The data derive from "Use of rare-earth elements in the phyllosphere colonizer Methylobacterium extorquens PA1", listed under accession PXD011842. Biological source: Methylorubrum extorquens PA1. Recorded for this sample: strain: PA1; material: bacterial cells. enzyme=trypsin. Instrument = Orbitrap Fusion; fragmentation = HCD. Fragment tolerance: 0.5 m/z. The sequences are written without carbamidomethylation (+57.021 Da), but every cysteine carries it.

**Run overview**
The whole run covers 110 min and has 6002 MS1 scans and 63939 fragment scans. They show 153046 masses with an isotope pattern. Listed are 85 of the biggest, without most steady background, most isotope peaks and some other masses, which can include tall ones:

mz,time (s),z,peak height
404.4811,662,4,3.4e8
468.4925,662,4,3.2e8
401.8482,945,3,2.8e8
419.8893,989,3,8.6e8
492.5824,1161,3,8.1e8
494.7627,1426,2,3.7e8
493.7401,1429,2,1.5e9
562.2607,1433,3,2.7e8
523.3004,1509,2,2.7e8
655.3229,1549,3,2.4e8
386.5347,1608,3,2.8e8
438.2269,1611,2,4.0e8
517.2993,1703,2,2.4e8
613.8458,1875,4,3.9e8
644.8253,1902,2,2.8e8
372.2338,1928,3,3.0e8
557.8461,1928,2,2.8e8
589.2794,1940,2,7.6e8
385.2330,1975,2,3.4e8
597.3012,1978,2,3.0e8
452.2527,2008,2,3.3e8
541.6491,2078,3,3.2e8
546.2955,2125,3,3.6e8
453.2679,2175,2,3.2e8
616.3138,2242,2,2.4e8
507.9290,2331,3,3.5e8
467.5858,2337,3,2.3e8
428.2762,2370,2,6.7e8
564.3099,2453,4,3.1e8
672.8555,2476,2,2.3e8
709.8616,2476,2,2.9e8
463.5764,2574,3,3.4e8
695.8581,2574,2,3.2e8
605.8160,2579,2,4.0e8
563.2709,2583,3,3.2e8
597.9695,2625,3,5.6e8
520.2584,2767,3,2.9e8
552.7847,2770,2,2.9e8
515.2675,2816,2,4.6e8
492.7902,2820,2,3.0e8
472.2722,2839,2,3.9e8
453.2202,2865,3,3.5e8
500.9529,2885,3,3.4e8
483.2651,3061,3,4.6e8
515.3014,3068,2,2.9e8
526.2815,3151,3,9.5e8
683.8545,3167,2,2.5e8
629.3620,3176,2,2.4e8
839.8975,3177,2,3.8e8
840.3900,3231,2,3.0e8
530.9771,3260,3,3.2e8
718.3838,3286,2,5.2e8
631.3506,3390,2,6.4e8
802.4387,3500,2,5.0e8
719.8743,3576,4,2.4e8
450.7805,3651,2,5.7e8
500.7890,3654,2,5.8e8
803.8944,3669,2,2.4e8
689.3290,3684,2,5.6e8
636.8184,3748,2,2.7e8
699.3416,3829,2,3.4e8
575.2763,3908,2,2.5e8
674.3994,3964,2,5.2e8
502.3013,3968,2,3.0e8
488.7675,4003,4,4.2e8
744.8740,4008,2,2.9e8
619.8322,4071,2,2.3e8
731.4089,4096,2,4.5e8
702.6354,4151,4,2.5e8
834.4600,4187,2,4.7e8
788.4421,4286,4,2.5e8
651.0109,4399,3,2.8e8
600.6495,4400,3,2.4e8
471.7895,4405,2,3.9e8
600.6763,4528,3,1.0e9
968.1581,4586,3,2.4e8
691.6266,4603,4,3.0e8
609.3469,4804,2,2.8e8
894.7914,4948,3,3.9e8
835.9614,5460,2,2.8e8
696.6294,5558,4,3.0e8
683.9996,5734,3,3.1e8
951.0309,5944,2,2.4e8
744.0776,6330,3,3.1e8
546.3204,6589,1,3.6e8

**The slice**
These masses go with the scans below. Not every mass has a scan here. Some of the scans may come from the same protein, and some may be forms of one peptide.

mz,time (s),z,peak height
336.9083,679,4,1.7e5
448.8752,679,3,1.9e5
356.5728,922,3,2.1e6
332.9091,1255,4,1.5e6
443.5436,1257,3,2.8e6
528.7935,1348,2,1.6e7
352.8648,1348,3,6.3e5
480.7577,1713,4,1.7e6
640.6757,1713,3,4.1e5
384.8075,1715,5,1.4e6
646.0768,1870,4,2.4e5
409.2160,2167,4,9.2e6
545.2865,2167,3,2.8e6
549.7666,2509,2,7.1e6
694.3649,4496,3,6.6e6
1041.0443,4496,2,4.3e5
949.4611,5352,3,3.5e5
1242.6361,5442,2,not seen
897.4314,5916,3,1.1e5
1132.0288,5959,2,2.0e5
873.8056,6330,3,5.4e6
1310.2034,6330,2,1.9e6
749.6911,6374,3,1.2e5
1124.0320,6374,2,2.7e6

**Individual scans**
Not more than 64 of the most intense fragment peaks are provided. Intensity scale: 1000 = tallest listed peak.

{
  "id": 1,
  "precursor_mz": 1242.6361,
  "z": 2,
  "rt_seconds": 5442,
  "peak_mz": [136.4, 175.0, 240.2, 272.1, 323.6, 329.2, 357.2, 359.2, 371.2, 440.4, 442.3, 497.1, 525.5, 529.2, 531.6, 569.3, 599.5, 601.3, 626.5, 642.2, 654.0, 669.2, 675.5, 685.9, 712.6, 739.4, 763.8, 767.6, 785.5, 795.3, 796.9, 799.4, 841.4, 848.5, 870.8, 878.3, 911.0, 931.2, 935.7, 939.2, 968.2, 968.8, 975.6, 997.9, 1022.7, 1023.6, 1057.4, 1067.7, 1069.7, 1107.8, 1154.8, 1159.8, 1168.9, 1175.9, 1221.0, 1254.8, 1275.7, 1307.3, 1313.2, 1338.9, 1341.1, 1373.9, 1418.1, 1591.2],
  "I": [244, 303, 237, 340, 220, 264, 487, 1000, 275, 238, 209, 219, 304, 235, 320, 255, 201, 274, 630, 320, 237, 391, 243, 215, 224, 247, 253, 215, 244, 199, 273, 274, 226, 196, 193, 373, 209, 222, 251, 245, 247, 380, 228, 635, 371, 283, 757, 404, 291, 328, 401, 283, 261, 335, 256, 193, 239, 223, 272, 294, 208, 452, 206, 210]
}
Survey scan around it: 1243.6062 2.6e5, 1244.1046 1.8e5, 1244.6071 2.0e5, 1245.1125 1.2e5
Labelled peaks: 175.0 y1 +R, 272.1 y2 +P, 359.2 y3 +S, 529.2 y5 +AV, 626.5 y6 +P, 1159.8 y10, 1373.9 y12 +DV, 599.5 b6, 712.6 b7 +I, 799.4 b8 +S, 440.4 y4-H2O, 442.3 a5
Hits:
  LIEGGEISAAGLDVFEQEPAVSPR (confidence 90%)
Source protein: D-glycerate dehydrogenase (BK022_06510, A0A1S1P7U0, Methylorubrum extorquens)

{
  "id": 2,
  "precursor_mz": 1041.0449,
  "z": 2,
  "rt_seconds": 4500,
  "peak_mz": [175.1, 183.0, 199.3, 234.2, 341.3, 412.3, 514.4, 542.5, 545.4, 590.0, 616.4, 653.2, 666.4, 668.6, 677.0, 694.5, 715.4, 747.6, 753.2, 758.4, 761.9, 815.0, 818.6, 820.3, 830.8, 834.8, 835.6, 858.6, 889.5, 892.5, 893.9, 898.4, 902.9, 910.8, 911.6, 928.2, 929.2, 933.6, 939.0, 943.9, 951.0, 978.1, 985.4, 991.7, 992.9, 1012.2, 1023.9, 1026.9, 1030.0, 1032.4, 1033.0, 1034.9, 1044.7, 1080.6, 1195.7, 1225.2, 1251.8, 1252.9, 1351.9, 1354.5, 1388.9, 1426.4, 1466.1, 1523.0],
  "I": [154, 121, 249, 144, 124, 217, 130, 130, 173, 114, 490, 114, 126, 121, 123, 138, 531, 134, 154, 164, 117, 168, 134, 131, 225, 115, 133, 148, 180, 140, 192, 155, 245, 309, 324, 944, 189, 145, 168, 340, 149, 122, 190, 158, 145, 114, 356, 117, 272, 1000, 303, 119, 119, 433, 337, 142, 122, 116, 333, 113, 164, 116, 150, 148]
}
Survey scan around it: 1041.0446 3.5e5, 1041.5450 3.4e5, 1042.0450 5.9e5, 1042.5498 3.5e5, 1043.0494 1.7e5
Labelled peaks: 175.1 y1 +R, 545.4 y5, 715.4 y7 +VA, 830.8 y8 +D, 943.9 y9 +I, 1080.6 y10 +H, 1195.7 y11 +D, 1351.9 y13 +GV, 1523.0 y15 +GN, 761.9 y15^2, 835.6 y16^2 +F, 892.5 y17^2 +N, 928.2 y18^2 +A, 412.3 b4, 1251.8 b12, 542.5 b5-NH3, 199.3 a2, 858.6 a9, 616.4 y6 or b6, 1032.4 precursor-H2O^2, 1252.9 b12 13C
Hits:
  LIANFGNGVDHIDVAGALER (confidence 99%)
Source protein: D-glycerate dehydrogenase (BK022_06510, A0A1S1P7U0, Methylorubrum extorquens)

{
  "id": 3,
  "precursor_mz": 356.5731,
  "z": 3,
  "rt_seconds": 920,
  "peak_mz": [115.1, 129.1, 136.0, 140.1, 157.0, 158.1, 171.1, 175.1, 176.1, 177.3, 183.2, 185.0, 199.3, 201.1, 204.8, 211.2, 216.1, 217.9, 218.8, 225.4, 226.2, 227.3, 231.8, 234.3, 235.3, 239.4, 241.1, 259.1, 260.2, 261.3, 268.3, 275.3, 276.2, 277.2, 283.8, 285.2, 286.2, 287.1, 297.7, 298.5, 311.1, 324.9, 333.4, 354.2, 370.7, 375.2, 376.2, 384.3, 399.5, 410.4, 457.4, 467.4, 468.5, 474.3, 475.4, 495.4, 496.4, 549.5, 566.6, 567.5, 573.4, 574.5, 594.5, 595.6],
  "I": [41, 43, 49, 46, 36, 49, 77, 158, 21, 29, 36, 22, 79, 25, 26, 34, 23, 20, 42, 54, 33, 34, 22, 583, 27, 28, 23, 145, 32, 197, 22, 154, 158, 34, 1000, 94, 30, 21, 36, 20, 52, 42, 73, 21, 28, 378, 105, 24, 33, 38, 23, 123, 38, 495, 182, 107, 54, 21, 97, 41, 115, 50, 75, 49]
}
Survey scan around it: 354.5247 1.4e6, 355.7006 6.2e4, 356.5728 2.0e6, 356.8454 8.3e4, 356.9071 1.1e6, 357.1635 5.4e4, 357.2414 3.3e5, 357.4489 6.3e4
Labelled peaks: 175.1 y1 +R, 276.2 y2 +T, 375.2 y3 +V, 474.3 y4 +V, 573.4 y5 +V, 285.2 b2 +RK, 495.4 b4 +PL, 594.5 b5 +V, 259.1 y2-NH3, 354.2 a3, 376.2 y3 13C, 475.4 y4 13C, 574.5 y5 13C
Hits:
  RKPLVVVTR (confidence 99%)
Source protein: D-glycerate dehydrogenase (BK022_06510, A0A1S1P7U0, Methylorubrum extorquens)

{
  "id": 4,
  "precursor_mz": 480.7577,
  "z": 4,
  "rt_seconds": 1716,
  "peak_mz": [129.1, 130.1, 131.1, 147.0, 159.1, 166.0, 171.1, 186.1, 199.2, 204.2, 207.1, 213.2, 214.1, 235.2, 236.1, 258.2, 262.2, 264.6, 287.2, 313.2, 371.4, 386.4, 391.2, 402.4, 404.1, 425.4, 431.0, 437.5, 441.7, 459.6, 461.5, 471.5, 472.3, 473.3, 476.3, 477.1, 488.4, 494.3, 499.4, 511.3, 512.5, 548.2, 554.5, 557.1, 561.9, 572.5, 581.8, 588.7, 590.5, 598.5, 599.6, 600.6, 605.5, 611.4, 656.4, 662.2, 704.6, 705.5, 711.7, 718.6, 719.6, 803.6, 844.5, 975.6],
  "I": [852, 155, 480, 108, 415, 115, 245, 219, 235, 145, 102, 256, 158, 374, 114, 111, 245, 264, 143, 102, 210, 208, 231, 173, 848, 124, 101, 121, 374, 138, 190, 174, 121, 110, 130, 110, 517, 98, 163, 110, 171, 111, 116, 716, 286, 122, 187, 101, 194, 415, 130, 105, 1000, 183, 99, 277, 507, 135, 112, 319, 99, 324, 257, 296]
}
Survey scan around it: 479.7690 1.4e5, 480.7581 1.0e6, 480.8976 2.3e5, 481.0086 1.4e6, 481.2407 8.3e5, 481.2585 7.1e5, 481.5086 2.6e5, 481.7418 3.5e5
Labelled peaks: 262.2 y2 +SR, 391.2 y3 +E, 264.6 y4^2 +H, 844.5 y8, 975.6 y9 +M, 488.4 y9^2, 557.1 y10^2 +H, 605.5 y11^2 +P, 404.1 y11^3, 662.2 y12^2 +L, 441.7 y12^3, 718.6 y13^2 +L, 159.1 b2 +TG, 287.2 b3 +K, 386.4 b4 +V, 598.5 b6 +VL, 511.3 y4-NH3, 131.1 a2, 599.6 b6 13C
Hits:
  TGKVVLLPHMGSATHESR (confidence 99%)
Source protein: D-glycerate dehydrogenase (BK022_06510, A0A1S1P7U0, Methylorubrum extorquens)

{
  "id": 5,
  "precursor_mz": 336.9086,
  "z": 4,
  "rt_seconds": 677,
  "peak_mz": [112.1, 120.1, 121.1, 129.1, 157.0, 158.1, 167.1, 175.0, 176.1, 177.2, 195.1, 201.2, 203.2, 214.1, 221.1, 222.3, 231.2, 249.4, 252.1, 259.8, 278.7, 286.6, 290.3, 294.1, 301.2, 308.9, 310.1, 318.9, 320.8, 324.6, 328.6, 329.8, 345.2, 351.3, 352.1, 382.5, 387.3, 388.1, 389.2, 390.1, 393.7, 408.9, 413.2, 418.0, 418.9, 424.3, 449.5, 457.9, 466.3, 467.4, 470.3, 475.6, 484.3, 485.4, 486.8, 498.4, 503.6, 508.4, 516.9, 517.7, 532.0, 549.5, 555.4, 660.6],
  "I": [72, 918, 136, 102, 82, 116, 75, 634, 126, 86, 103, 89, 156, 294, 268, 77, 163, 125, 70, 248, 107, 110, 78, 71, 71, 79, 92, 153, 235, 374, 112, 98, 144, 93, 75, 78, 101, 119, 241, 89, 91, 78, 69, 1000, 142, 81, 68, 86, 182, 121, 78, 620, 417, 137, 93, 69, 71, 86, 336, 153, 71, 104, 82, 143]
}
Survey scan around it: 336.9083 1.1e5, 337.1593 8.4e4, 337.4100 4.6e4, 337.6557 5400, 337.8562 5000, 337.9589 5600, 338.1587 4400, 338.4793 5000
Labelled peaks: 175.0 y1 +R, 290.3 y2 +D, 387.3 y3 +P, 484.3 y4 +P, 320.8 y5^2 +R, 389.2 y6^2 +H, 418.0 y7^2 +G, 475.6 y8^2 +D, 249.4 b2 +TF, 158.1 y1-NH3, 231.2 b2-H2O, 466.3 y4-H2O or y8-H2O^2, 120.1 imm F, 485.4 y4 13C
Hits:
  TFM[+15.9949]DGHRPPDR (confidence 99%)
Source protein: D-glycerate dehydrogenase (BK022_06510, A0A1S1P7U0, Methylorubrum extorquens)

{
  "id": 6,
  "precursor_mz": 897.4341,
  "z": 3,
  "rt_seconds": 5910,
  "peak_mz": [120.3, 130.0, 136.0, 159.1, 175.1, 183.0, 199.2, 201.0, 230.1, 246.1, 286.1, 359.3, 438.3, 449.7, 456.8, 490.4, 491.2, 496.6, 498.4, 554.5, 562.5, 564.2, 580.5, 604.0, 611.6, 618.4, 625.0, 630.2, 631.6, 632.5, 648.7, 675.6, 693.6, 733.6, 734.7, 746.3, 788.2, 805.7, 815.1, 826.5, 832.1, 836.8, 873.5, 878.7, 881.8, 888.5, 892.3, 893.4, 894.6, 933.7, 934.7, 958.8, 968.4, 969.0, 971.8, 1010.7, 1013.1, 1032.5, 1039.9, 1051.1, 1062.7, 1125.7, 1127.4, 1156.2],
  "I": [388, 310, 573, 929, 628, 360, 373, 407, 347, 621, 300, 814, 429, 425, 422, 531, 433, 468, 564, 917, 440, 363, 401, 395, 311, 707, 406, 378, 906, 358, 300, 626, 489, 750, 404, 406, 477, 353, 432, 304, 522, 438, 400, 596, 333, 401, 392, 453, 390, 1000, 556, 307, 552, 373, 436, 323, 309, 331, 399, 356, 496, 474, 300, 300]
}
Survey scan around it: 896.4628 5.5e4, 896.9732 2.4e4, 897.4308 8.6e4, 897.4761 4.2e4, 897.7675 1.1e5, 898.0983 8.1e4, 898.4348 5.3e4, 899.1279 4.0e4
Labelled peaks: 175.1 y1 +R, 246.1 y2 +A, 359.3 y3 +L, 490.4 y4 +M, 618.4 y5 +Q, 733.6 y6 +D, 933.7 y8 +SL, 1062.7 y9 +E, 554.5 b10^2, 815.1 b14^2, 136.0 imm Y, 159.1 imm W, 734.7 y6 13C, 934.7 y8 13C
Hits:
  VPSHIEESLDATYWESLDQMLAR (confidence 99%)
Source protein: D-glycerate dehydrogenase (BK022_06510, A0A1S1P7U0, Methylorubrum extorquens)

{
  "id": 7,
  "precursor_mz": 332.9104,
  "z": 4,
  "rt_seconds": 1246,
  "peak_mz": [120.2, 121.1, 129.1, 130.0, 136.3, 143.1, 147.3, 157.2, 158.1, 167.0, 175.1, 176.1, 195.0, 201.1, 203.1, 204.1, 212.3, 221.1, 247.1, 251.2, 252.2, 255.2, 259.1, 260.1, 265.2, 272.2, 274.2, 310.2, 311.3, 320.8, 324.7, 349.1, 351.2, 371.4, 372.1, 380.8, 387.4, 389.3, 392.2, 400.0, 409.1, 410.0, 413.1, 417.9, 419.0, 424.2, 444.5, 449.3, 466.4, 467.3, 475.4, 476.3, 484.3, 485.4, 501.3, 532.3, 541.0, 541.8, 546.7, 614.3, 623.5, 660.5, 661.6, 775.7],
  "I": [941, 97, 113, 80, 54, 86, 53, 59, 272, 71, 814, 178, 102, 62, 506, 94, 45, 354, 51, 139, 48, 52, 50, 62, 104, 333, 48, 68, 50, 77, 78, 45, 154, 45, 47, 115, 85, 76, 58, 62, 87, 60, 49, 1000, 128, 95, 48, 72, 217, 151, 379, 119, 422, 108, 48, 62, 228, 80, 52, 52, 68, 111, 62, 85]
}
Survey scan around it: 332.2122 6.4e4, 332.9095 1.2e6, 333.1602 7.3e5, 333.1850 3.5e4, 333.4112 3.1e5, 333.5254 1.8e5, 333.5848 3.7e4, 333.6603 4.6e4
Relative to scan 5, this peptide measures about 15.99 Da lighter. Recurring here: that scan's y1, y3, y4, y5^2, y6^2, y7^2 and y8^2.
Labelled peaks: 175.1 y1 +R, 387.4 y3 +PD, 484.3 y4 +P, 320.8 y5^2 +R, 389.3 y6^2 +H, 417.9 y7^2 +G, 475.4 y8^2 +D, 541.0 y9^2 +M, 614.3 y10^2 +F, 158.1 y1-NH3, 221.1 a2, 466.4 y8-H2O^2 or y4-H2O, 120.2 imm F, 485.4 y4 13C
Hits:
  TFMDGHRPPDR (confidence 99%)
Source protein: D-glycerate dehydrogenase (BK022_06510, A0A1S1P7U0, Methylorubrum extorquens)

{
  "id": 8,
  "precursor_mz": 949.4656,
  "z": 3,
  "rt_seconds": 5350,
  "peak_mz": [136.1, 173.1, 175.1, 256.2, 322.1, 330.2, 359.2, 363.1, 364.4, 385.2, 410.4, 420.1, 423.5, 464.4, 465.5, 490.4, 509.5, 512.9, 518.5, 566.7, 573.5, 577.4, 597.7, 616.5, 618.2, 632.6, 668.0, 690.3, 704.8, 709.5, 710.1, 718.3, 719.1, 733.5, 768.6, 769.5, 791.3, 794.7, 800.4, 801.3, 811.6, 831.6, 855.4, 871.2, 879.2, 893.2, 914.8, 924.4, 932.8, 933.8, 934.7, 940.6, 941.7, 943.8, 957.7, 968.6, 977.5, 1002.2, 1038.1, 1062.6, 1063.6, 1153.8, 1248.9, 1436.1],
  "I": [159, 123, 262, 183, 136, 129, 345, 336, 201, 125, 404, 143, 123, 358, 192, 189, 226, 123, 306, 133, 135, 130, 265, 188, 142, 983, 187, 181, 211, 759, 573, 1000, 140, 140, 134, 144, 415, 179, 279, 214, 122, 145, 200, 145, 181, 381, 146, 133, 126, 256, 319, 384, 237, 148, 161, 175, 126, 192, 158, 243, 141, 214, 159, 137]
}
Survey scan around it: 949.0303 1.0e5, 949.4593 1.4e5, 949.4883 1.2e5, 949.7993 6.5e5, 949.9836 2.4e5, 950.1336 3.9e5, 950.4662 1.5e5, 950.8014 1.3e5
Against scan 6, this peptide measures about 156.09 Da heavier. Recurring here: that scan's y1, y3, y4, y5, y6 and y9. Shifted by that mass, divided by the ion's charge: scan 6's b10^2 to 632.6 (b11^2 here), b14^2 to 893.2 (b15^2 here).
Labelled peaks: 175.1 y1 +R, 359.2 y3 +LA, 490.4 y4 +M, 618.2 y5 +Q, 733.5 y6 +D, 1062.6 y9 +ESL, 1248.9 y10 +W, 256.2 b2 +RV, 577.4 b5 +PSH, 690.3 b6 +I, 410.4 b7^2 +E, 518.5 b9^2 +ES, 632.6 b11^2 +LD, 718.3 b13^2 +AT, 800.4 b14^2 +Y, 893.2 b15^2 +W, 957.7 b16^2 +E, 709.5 b13-H2O^2, 668.0 b12^2 or b17^3, 943.8 precursor-H2O^3, 136.1 imm Y, 1063.6 y9 13C
Hits:
  RVPSHIEESLDATYWESLDQMLAR (confidence 99%)
Source protein: D-glycerate dehydrogenase (BK022_06510, A0A1S1P7U0, Methylorubrum extorquens)

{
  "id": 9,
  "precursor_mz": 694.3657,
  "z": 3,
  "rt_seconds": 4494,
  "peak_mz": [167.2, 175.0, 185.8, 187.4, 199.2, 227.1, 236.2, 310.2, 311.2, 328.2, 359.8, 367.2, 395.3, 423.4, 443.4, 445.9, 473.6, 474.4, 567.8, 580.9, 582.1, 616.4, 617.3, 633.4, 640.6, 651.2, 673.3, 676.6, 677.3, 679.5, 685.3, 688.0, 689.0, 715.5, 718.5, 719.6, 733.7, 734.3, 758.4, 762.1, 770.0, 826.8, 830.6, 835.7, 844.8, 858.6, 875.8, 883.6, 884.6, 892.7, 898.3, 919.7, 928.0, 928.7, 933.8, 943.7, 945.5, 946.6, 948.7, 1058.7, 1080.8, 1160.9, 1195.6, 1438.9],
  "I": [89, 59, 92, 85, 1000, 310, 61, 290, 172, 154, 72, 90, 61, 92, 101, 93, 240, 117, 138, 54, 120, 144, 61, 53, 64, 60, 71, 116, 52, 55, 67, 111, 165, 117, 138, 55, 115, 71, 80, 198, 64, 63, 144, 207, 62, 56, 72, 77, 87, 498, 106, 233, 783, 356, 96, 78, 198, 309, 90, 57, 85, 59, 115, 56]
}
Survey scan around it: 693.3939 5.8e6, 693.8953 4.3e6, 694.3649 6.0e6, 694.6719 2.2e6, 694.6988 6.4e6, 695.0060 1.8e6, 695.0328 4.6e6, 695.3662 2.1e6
The same neutral mass as scan 2, in a different charge state and at about the same time. Shared peaks include scan 2's y8, y9, y10, y11, y15^2, y16^2, y17^2 and y18^2.
Labelled peaks: 175.0 y1 +R, 715.5 y7, 830.6 y8 +D, 943.7 y9 +I, 1080.8 y10 +H, 1195.6 y11 +D, 676.6 y13^2 +GV, 762.1 y15^2 +GN, 835.7 y16^2 +F, 892.7 y17^2 +N, 928.0 y18^2 +A, 227.1 b2 +LI, 883.6 y17-H2O^2, 395.3 b4-NH3, 199.2 a2, 858.6 a9, 616.4 y6 or b6, 733.7 y14^2 or b14^2
Hits:
  LIANFGNGVDHIDVAGALER (confidence 99%)
Source protein: D-glycerate dehydrogenase (BK022_06510, A0A1S1P7U0, Methylorubrum extorquens)

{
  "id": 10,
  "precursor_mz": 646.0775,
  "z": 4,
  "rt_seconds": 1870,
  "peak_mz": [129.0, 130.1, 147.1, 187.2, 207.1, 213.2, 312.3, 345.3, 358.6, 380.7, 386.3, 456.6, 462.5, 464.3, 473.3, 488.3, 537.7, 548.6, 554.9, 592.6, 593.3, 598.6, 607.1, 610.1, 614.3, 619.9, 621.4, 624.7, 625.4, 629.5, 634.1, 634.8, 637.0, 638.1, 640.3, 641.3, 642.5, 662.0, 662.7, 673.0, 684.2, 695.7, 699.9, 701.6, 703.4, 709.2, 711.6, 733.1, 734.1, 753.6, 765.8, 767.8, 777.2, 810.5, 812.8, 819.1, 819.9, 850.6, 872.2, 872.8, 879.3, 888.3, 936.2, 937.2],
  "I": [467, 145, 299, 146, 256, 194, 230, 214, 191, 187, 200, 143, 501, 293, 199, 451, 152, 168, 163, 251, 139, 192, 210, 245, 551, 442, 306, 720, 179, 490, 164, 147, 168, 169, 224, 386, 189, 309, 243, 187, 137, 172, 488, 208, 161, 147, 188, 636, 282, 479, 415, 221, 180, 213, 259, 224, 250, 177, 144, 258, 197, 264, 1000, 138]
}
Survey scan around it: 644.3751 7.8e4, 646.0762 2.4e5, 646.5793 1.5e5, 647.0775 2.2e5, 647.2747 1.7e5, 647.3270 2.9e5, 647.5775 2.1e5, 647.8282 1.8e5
Compared with scan 4, the neutral mass is about 661.28 Da heavier. The peaks in common include that scan's b4. Moved by the same mass, divided by the ion's charge: that scan's y9^2 to 819.1 (y15^2 here), y11^2 to 936.2 (y17^2 here), y11^3 to 624.7 (y17^3 here), y12^3 to 662.0 (y18^3 here).
Labelled peaks: 147.1 y1 +K, 464.3 y4 +MGE, 462.5 y8^2, 753.6 y14^2, 819.1 y15^2 +M, 936.2 y17^2 +PH, 624.7 y17^3, 662.0 y18^3 +L, 699.9 y19^3 +L, 733.1 y20^3 +V, 386.3 b4, 711.6 b7 +VLL, 473.3 b9^2 +PH, 129.0 y1-H2O, 765.8 b15^2 or y21^3
Hits:
  TGKVVLLPHMGSATHESRTDMGEK (confidence 90%)
Source protein: D-glycerate dehydrogenase (BK022_06510, A0A1S1P7U0, Methylorubrum extorquens)

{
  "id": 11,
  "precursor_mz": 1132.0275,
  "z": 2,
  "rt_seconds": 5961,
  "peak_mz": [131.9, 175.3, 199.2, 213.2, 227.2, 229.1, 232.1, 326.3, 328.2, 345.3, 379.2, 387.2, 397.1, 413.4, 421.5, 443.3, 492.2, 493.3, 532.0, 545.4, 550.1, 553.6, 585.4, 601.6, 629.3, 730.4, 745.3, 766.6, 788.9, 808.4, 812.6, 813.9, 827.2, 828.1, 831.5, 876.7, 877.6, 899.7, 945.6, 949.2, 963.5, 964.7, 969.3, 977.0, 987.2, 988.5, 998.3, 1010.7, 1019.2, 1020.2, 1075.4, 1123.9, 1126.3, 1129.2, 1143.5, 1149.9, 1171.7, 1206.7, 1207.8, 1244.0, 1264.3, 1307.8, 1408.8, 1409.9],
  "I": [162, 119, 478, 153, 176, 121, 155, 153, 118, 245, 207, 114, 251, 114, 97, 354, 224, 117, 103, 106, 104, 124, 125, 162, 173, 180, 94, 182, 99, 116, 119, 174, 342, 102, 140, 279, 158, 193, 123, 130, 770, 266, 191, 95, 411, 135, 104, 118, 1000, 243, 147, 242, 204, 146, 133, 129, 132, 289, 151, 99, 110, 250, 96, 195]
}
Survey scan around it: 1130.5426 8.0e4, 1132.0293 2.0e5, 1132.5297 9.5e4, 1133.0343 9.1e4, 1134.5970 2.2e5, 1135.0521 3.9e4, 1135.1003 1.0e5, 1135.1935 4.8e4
Labelled peaks: 175.3 y1 +R, 232.1 y2 +G, 345.3 y3 +L, 492.2 y4 +M[+15.9949], 876.7 y7 +PTW, 963.5 y8 +S, 1206.7 y10 +GW, 1307.8 y11 +T, 1408.8 y12 +T, 1019.2 y17^2, 1075.4 y18^2 +I, 227.2 b2 +II, 328.2 y3-NH3, 945.6 y8-H2O, 199.2 a2, 877.6 y7 13C, 964.7 y8 13C, 1207.8 y10 13C
Hits:
  IIPDDDWTTGWSPTWM[+15.9949]LGR (confidence 99%)
Source protein: D-glycerate dehydrogenase (BK022_06510, A0A1S1P7U0, Methylorubrum extorquens)

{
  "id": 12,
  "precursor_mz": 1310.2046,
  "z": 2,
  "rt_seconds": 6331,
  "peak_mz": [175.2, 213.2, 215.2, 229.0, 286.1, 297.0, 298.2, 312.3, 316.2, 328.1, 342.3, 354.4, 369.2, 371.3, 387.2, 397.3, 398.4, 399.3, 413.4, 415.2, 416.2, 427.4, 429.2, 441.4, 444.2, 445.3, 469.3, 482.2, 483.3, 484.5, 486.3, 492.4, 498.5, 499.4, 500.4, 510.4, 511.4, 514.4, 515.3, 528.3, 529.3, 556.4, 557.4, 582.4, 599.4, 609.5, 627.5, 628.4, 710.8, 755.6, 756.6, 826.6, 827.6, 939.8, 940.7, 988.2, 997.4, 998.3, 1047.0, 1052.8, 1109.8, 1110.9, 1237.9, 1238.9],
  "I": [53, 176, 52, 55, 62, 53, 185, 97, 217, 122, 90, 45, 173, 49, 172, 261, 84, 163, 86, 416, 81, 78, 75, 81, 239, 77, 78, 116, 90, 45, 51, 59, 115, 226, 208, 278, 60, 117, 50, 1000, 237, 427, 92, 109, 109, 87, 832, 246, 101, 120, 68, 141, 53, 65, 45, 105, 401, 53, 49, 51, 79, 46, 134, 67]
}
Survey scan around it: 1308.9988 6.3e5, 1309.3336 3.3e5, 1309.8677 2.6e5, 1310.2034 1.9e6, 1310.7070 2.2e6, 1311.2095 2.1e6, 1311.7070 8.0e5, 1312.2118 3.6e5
Labelled peaks: 175.2 y1 +R, 499.4 y4 +PNL, 556.4 y5 +G, 755.6 y7 +QA, 826.6 y8 +A, 1052.8 y10 +LL, 1109.8 y11 +G, 1237.9 y13 +GA, 997.4 y20^2, 1047.0 y21^2 +V, 316.2 b3 +EAD, 415.2 b4 +V, 528.3 b5 +L, 298.2 b3-H2O, 397.3 b4-H2O, 510.4 b5-H2O, 387.2 a4, 599.4 a6, 609.5 b6-H2O or y6-H2O, 627.5 y6 or b6, 398.4 b4-H2O 13C, 416.2 b4 13C, 511.4 b5-H2O 13C, 529.3 b5 13C, 557.4 y5 13C, 756.6 y7 13C, 827.6 y8 13C, 1110.9 y11 13C, 1238.9 y13 13C
Hits:
  EADVLVPTVTDEIGAGLLAQAGPNLR (confidence 99%)
Source protein: D-glycerate dehydrogenase (BK022_06510, A0A1S1P7U0, Methylorubrum extorquens)

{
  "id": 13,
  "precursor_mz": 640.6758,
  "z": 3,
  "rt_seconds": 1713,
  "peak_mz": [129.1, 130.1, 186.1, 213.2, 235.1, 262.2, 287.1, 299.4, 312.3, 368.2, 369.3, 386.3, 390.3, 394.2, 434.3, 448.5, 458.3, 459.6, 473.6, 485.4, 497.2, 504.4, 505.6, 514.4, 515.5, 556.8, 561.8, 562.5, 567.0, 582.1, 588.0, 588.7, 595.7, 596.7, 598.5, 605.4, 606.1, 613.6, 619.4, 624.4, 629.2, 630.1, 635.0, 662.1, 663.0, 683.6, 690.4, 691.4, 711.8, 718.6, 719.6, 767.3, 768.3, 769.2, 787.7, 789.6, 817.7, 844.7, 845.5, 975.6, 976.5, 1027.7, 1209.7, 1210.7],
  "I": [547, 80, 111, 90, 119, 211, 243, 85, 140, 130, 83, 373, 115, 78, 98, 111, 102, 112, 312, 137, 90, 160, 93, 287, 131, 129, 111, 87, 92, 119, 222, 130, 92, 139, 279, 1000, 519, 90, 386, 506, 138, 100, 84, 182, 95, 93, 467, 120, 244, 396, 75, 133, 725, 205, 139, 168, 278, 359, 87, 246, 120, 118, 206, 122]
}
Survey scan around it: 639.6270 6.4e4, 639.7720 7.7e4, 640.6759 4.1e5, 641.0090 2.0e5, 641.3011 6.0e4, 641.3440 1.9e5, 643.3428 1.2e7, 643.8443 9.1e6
The same neutral mass as scan 4, in a different charge state and at about the same time. Recurring here: scan 4's b6, y2, y8, y9, y10^2, y11^2, y12^2 and y13^2.
Labelled peaks: 262.2 y2 +SR, 394.2 y7^2, 844.7 y8 +G, 975.6 y9 +M, 556.8 y10^2 +H, 1209.7 y11 +P, 605.4 y11^2, 662.1 y12^2 +L, 718.6 y13^2 +L, 768.3 y14^2 +V, 817.7 y15^2 +V, 386.3 b4, 485.4 b5 +V, 598.5 b6 +L, 473.6 b9^2 +LPH, 683.6 a7, 635.0 precursor-H2O^3, 845.5 y8 13C, 976.5 y9 13C, 1210.7 y11 13C
Hits:
  TGKVVLLPHMGSATHESR (confidence 99%)
Source protein: D-glycerate dehydrogenase (BK022_06510, A0A1S1P7U0, Methylorubrum extorquens)

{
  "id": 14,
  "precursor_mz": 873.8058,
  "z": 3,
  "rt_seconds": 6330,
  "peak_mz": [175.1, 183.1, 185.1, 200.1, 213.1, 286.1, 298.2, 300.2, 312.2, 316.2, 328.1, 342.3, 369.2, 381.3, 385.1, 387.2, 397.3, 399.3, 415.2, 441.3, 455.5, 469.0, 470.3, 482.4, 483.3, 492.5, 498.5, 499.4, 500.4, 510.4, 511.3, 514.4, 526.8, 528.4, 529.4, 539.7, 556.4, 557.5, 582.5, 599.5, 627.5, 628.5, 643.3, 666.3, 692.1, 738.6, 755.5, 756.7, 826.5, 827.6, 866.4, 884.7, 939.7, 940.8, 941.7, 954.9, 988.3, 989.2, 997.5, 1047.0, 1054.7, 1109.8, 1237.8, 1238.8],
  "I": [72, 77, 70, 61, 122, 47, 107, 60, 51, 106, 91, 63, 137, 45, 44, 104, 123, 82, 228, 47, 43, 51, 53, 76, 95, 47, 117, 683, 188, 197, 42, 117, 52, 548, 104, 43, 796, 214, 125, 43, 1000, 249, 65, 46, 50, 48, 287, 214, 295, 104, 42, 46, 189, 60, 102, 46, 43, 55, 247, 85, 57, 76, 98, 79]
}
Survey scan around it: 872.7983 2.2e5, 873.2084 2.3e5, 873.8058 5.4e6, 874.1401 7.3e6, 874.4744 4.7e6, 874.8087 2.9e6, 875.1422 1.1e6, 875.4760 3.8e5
The same neutral mass as scan 12, in a different charge state and at about the same time. The peaks in common include scan 12's b5, y1, y4, y5, y7, y8, y13 and y21^2.
Labelled peaks: 175.1 y1 +R, 499.4 y4 +PNL, 556.4 y5 +G, 755.5 y7 +QA, 826.5 y8 +A, 939.7 y9 +L, 470.3 y9^2, 1237.8 y13, 1047.0 y21^2, 316.2 b3 +EAD, 415.2 b4 +V, 528.4 b5 +L, 692.1 b13^2, 482.4 y4-NH3, 298.2 b3-H2O, 397.3 b4-H2O, 510.4 b5-H2O, 627.5 y6 or b6, 997.5 y20^2 or b20^2, 511.3 b5-H2O 13C, 529.4 b5 13C, 557.5 y5 13C, 827.6 y8 13C, 940.8 y9 13C, 1238.8 y13 13C
Hits:
  EADVLVPTVTDEIGAGLLAQAGPNLR (confidence 99%)
Source protein: D-glycerate dehydrogenase (BK022_06510, A0A1S1P7U0, Methylorubrum extorquens)

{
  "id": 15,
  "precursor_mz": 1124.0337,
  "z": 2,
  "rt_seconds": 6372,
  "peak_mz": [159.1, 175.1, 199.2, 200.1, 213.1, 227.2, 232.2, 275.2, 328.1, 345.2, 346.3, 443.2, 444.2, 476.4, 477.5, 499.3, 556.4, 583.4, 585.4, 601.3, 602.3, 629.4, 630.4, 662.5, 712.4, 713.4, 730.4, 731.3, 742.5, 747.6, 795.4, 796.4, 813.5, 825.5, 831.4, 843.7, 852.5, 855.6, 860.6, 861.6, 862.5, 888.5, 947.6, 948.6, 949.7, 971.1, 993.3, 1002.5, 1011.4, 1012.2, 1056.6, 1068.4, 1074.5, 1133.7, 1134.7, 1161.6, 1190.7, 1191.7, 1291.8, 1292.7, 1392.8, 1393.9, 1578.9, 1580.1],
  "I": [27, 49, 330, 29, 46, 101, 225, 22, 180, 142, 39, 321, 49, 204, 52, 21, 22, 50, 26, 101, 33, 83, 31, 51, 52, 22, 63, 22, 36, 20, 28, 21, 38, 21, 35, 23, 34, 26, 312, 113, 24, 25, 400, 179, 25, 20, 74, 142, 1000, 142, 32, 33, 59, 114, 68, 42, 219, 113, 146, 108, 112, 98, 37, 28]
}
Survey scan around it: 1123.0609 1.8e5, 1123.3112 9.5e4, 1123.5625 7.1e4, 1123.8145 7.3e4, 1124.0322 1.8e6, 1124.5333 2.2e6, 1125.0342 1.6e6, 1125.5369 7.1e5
Compared with scan 11, the neutral mass is about 15.99 Da lighter. Recurring here: scan 11's b2, y2 and y3. Moved by the same mass: scan 11's y4 to 476.4, y7 to 860.6, y8 to 947.6, y10 to 1190.7, y11 to 1291.8.
Labelled peaks: 232.2 y2 +GR, 345.2 y3 +L, 476.4 y4 +M, 662.5 y5 +W, 860.6 y7 +PT, 947.6 y8 +S, 1133.7 y9 +W, 1190.7 y10 +G, 1291.8 y11 +T, 1392.8 y12 +T, 1578.9 y13 +W, 1011.4 y17^2, 227.2 b2 +II, 855.6 b7, 843.7 y7-NH3, 199.2 a2, 159.1 imm W, 477.5 y4 13C, 861.6 y7 13C, 948.6 y8 13C, 1134.7 y9 13C, 1191.7 y10 13C, 1292.7 y11 13C, 1393.9 y12 13C, 1580.1 y13 13C
Hits:
  IIPDDDWTTGWSPTWMLGR (confidence 99%)
Source protein: D-glycerate dehydrogenase (BK022_06510, A0A1S1P7U0, Methylorubrum extorquens)

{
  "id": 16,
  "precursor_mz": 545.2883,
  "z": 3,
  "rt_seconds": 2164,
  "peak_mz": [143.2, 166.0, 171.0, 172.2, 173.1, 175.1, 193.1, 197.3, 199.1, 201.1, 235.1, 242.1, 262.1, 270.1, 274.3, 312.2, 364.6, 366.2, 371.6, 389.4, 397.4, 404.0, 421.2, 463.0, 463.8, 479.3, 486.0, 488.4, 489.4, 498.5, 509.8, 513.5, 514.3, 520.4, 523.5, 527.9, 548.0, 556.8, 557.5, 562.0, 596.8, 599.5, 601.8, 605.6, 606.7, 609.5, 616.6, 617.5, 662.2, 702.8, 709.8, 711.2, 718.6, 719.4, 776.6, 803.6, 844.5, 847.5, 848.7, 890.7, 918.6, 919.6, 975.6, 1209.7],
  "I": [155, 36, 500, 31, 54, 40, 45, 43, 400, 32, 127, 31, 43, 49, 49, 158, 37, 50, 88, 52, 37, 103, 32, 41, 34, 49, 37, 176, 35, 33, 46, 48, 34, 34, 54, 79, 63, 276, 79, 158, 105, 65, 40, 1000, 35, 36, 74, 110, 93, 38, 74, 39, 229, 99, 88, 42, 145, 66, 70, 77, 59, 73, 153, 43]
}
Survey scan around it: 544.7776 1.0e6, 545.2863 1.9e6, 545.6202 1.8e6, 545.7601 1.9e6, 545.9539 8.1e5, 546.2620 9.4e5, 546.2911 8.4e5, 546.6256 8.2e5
Relative to scan 4, this peptide measures about 286.16 Da lighter. Recurring here: scan 4's y8, y9, y9^2, y10^2, y11^2, y11^3, y12^2 and y13^2. Moved by the same mass: that scan's b6 to 312.2 (b3 here).
Labelled peaks: 175.1 y1 +R, 262.1 y2 +S, 844.5 y8, 975.6 y9 +M, 488.4 y9^2, 556.8 y10^2 +H, 371.6 y10^3, 1209.7 y11 +P, 605.6 y11^2, 404.0 y11^3, 662.2 y12^2 +L, 718.6 y13^2 +L, 199.1 b2 +VV, 312.2 b3 +L, 847.5 b8, 171.0 a2
Hits:
  VVLLPHMGSATHESR (confidence 99%)
Source protein: D-glycerate dehydrogenase (BK022_06510, A0A1S1P7U0, Methylorubrum extorquens)

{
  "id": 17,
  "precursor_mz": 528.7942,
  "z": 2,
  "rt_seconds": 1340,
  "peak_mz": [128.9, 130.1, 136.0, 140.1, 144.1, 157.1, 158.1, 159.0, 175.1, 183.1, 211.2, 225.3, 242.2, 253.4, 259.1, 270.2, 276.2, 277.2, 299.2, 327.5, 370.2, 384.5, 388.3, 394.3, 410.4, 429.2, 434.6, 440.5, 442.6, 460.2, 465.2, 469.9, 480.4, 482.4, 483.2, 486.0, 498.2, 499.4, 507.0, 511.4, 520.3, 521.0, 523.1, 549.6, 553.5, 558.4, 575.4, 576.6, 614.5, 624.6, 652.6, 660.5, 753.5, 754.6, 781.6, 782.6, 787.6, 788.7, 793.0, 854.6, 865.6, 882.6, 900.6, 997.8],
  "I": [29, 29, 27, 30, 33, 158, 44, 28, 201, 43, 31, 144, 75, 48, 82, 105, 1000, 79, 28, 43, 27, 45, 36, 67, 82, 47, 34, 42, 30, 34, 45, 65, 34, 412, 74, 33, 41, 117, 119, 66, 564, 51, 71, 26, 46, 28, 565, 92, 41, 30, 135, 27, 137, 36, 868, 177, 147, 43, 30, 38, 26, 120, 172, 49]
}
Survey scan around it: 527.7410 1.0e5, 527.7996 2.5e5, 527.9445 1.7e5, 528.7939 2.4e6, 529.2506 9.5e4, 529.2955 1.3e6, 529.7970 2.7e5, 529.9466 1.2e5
Labelled peaks: 175.1 y1 +R, 276.2 y2 +T, 575.4 y5 +AVE, 787.6 y7 +PD, 394.3 y7^2, 900.6 y8 +L, 270.2 b2 +RL, 482.4 b4 +PD, 553.5 b5 +A, 652.6 b6 +V, 781.6 b7 +E, 882.6 b8 +T, 388.3 y3-NH3, 558.4 y5-NH3, 253.4 b2-NH3, 865.6 b8-NH3, 753.5 a7, 483.2 b4 13C, 576.6 y5 13C, 782.6 b7 13C, 788.7 y7 13C
Hits:
  RLPDAVETR (confidence 99%)
Source protein: D-glycerate dehydrogenase (BK022_06510, A0A1S1P7U0, Methylorubrum extorquens)

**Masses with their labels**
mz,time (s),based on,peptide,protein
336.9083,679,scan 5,TFM[+15.9949]DGHRPPDR,D-glycerate dehydrogenase (A0A1S1P7U0)
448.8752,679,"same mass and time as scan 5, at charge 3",TFM[+15.9949]DGHRPPDR,D-glycerate dehydrogenase (A0A1S1P7U0)
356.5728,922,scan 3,RKPLVVVTR,D-glycerate dehydrogenase (A0A1S1P7U0)
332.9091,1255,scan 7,TFMDGHRPPDR,D-glycerate dehydrogenase (A0A1S1P7U0)
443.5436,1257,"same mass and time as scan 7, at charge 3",TFMDGHRPPDR,D-glycerate dehydrogenase (A0A1S1P7U0)
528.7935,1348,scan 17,RLPDAVETR,D-glycerate dehydrogenase (A0A1S1P7U0)
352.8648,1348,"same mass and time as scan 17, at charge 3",RLPDAVETR,D-glycerate dehydrogenase (A0A1S1P7U0)
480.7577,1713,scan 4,TGKVVLLPHMGSATHESR,D-glycerate dehydrogenase (A0A1S1P7U0)
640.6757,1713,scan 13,TGKVVLLPHMGSATHESR,D-glycerate dehydrogenase (A0A1S1P7U0)
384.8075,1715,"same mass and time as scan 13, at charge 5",TGKVVLLPHMGSATHESR,D-glycerate dehydrogenase (A0A1S1P7U0)
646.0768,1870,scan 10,TGKVVLLPHMGSATHESRTDMGEK,D-glycerate dehydrogenase (A0A1S1P7U0)
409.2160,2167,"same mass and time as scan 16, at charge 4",VVLLPHMGSATHESR,D-glycerate dehydrogenase (A0A1S1P7U0)
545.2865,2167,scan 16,VVLLPHMGSATHESR,D-glycerate dehydrogenase (A0A1S1P7U0)
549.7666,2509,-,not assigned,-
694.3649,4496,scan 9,LIANFGNGVDHIDVAGALER,D-glycerate dehydrogenase (A0A1S1P7U0)
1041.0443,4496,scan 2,LIANFGNGVDHIDVAGALER,D-glycerate dehydrogenase (A0A1S1P7U0)
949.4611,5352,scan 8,RVPSHIEESLDATYWESLDQMLAR,D-glycerate dehydrogenase (A0A1S1P7U0)
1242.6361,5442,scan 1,LIEGGEISAAGLDVFEQEPAVSPR,D-glycerate dehydrogenase (A0A1S1P7U0)
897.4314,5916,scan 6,VPSHIEESLDATYWESLDQMLAR,D-glycerate dehydrogenase (A0A1S1P7U0)
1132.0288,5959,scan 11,IIPDDDWTTGWSPTWM[+15.9949]LGR,D-glycerate dehydrogenase (A0A1S1P7U0)
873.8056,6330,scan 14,EADVLVPTVTDEIGAGLLAQAGPNLR,D-glycerate dehydrogenase (A0A1S1P7U0)
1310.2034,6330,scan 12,EADVLVPTVTDEIGAGLLAQAGPNLR,D-glycerate dehydrogenase (A0A1S1P7U0)
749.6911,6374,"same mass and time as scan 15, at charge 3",IIPDDDWTTGWSPTWMLGR,D-glycerate dehydrogenase (A0A1S1P7U0)
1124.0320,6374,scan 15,IIPDDDWTTGWSPTWMLGR,D-glycerate dehydrogenase (A0A1S1P7U0)

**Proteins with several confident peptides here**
- Scans 1, 2, 3, 4, 5, 6, 7, 8, 9, 10, 11, 12, 13, 14, 15, 16 and 17: 12 peptides of D-glycerate dehydrogenase (BK022_06510, A0A1S1P7U0, Methylorubrum extorquens). These scans cover residues 6-23, 50-95, 131-149, 186-209, 258-281, 288-311 and 318-328 of its 334 residues.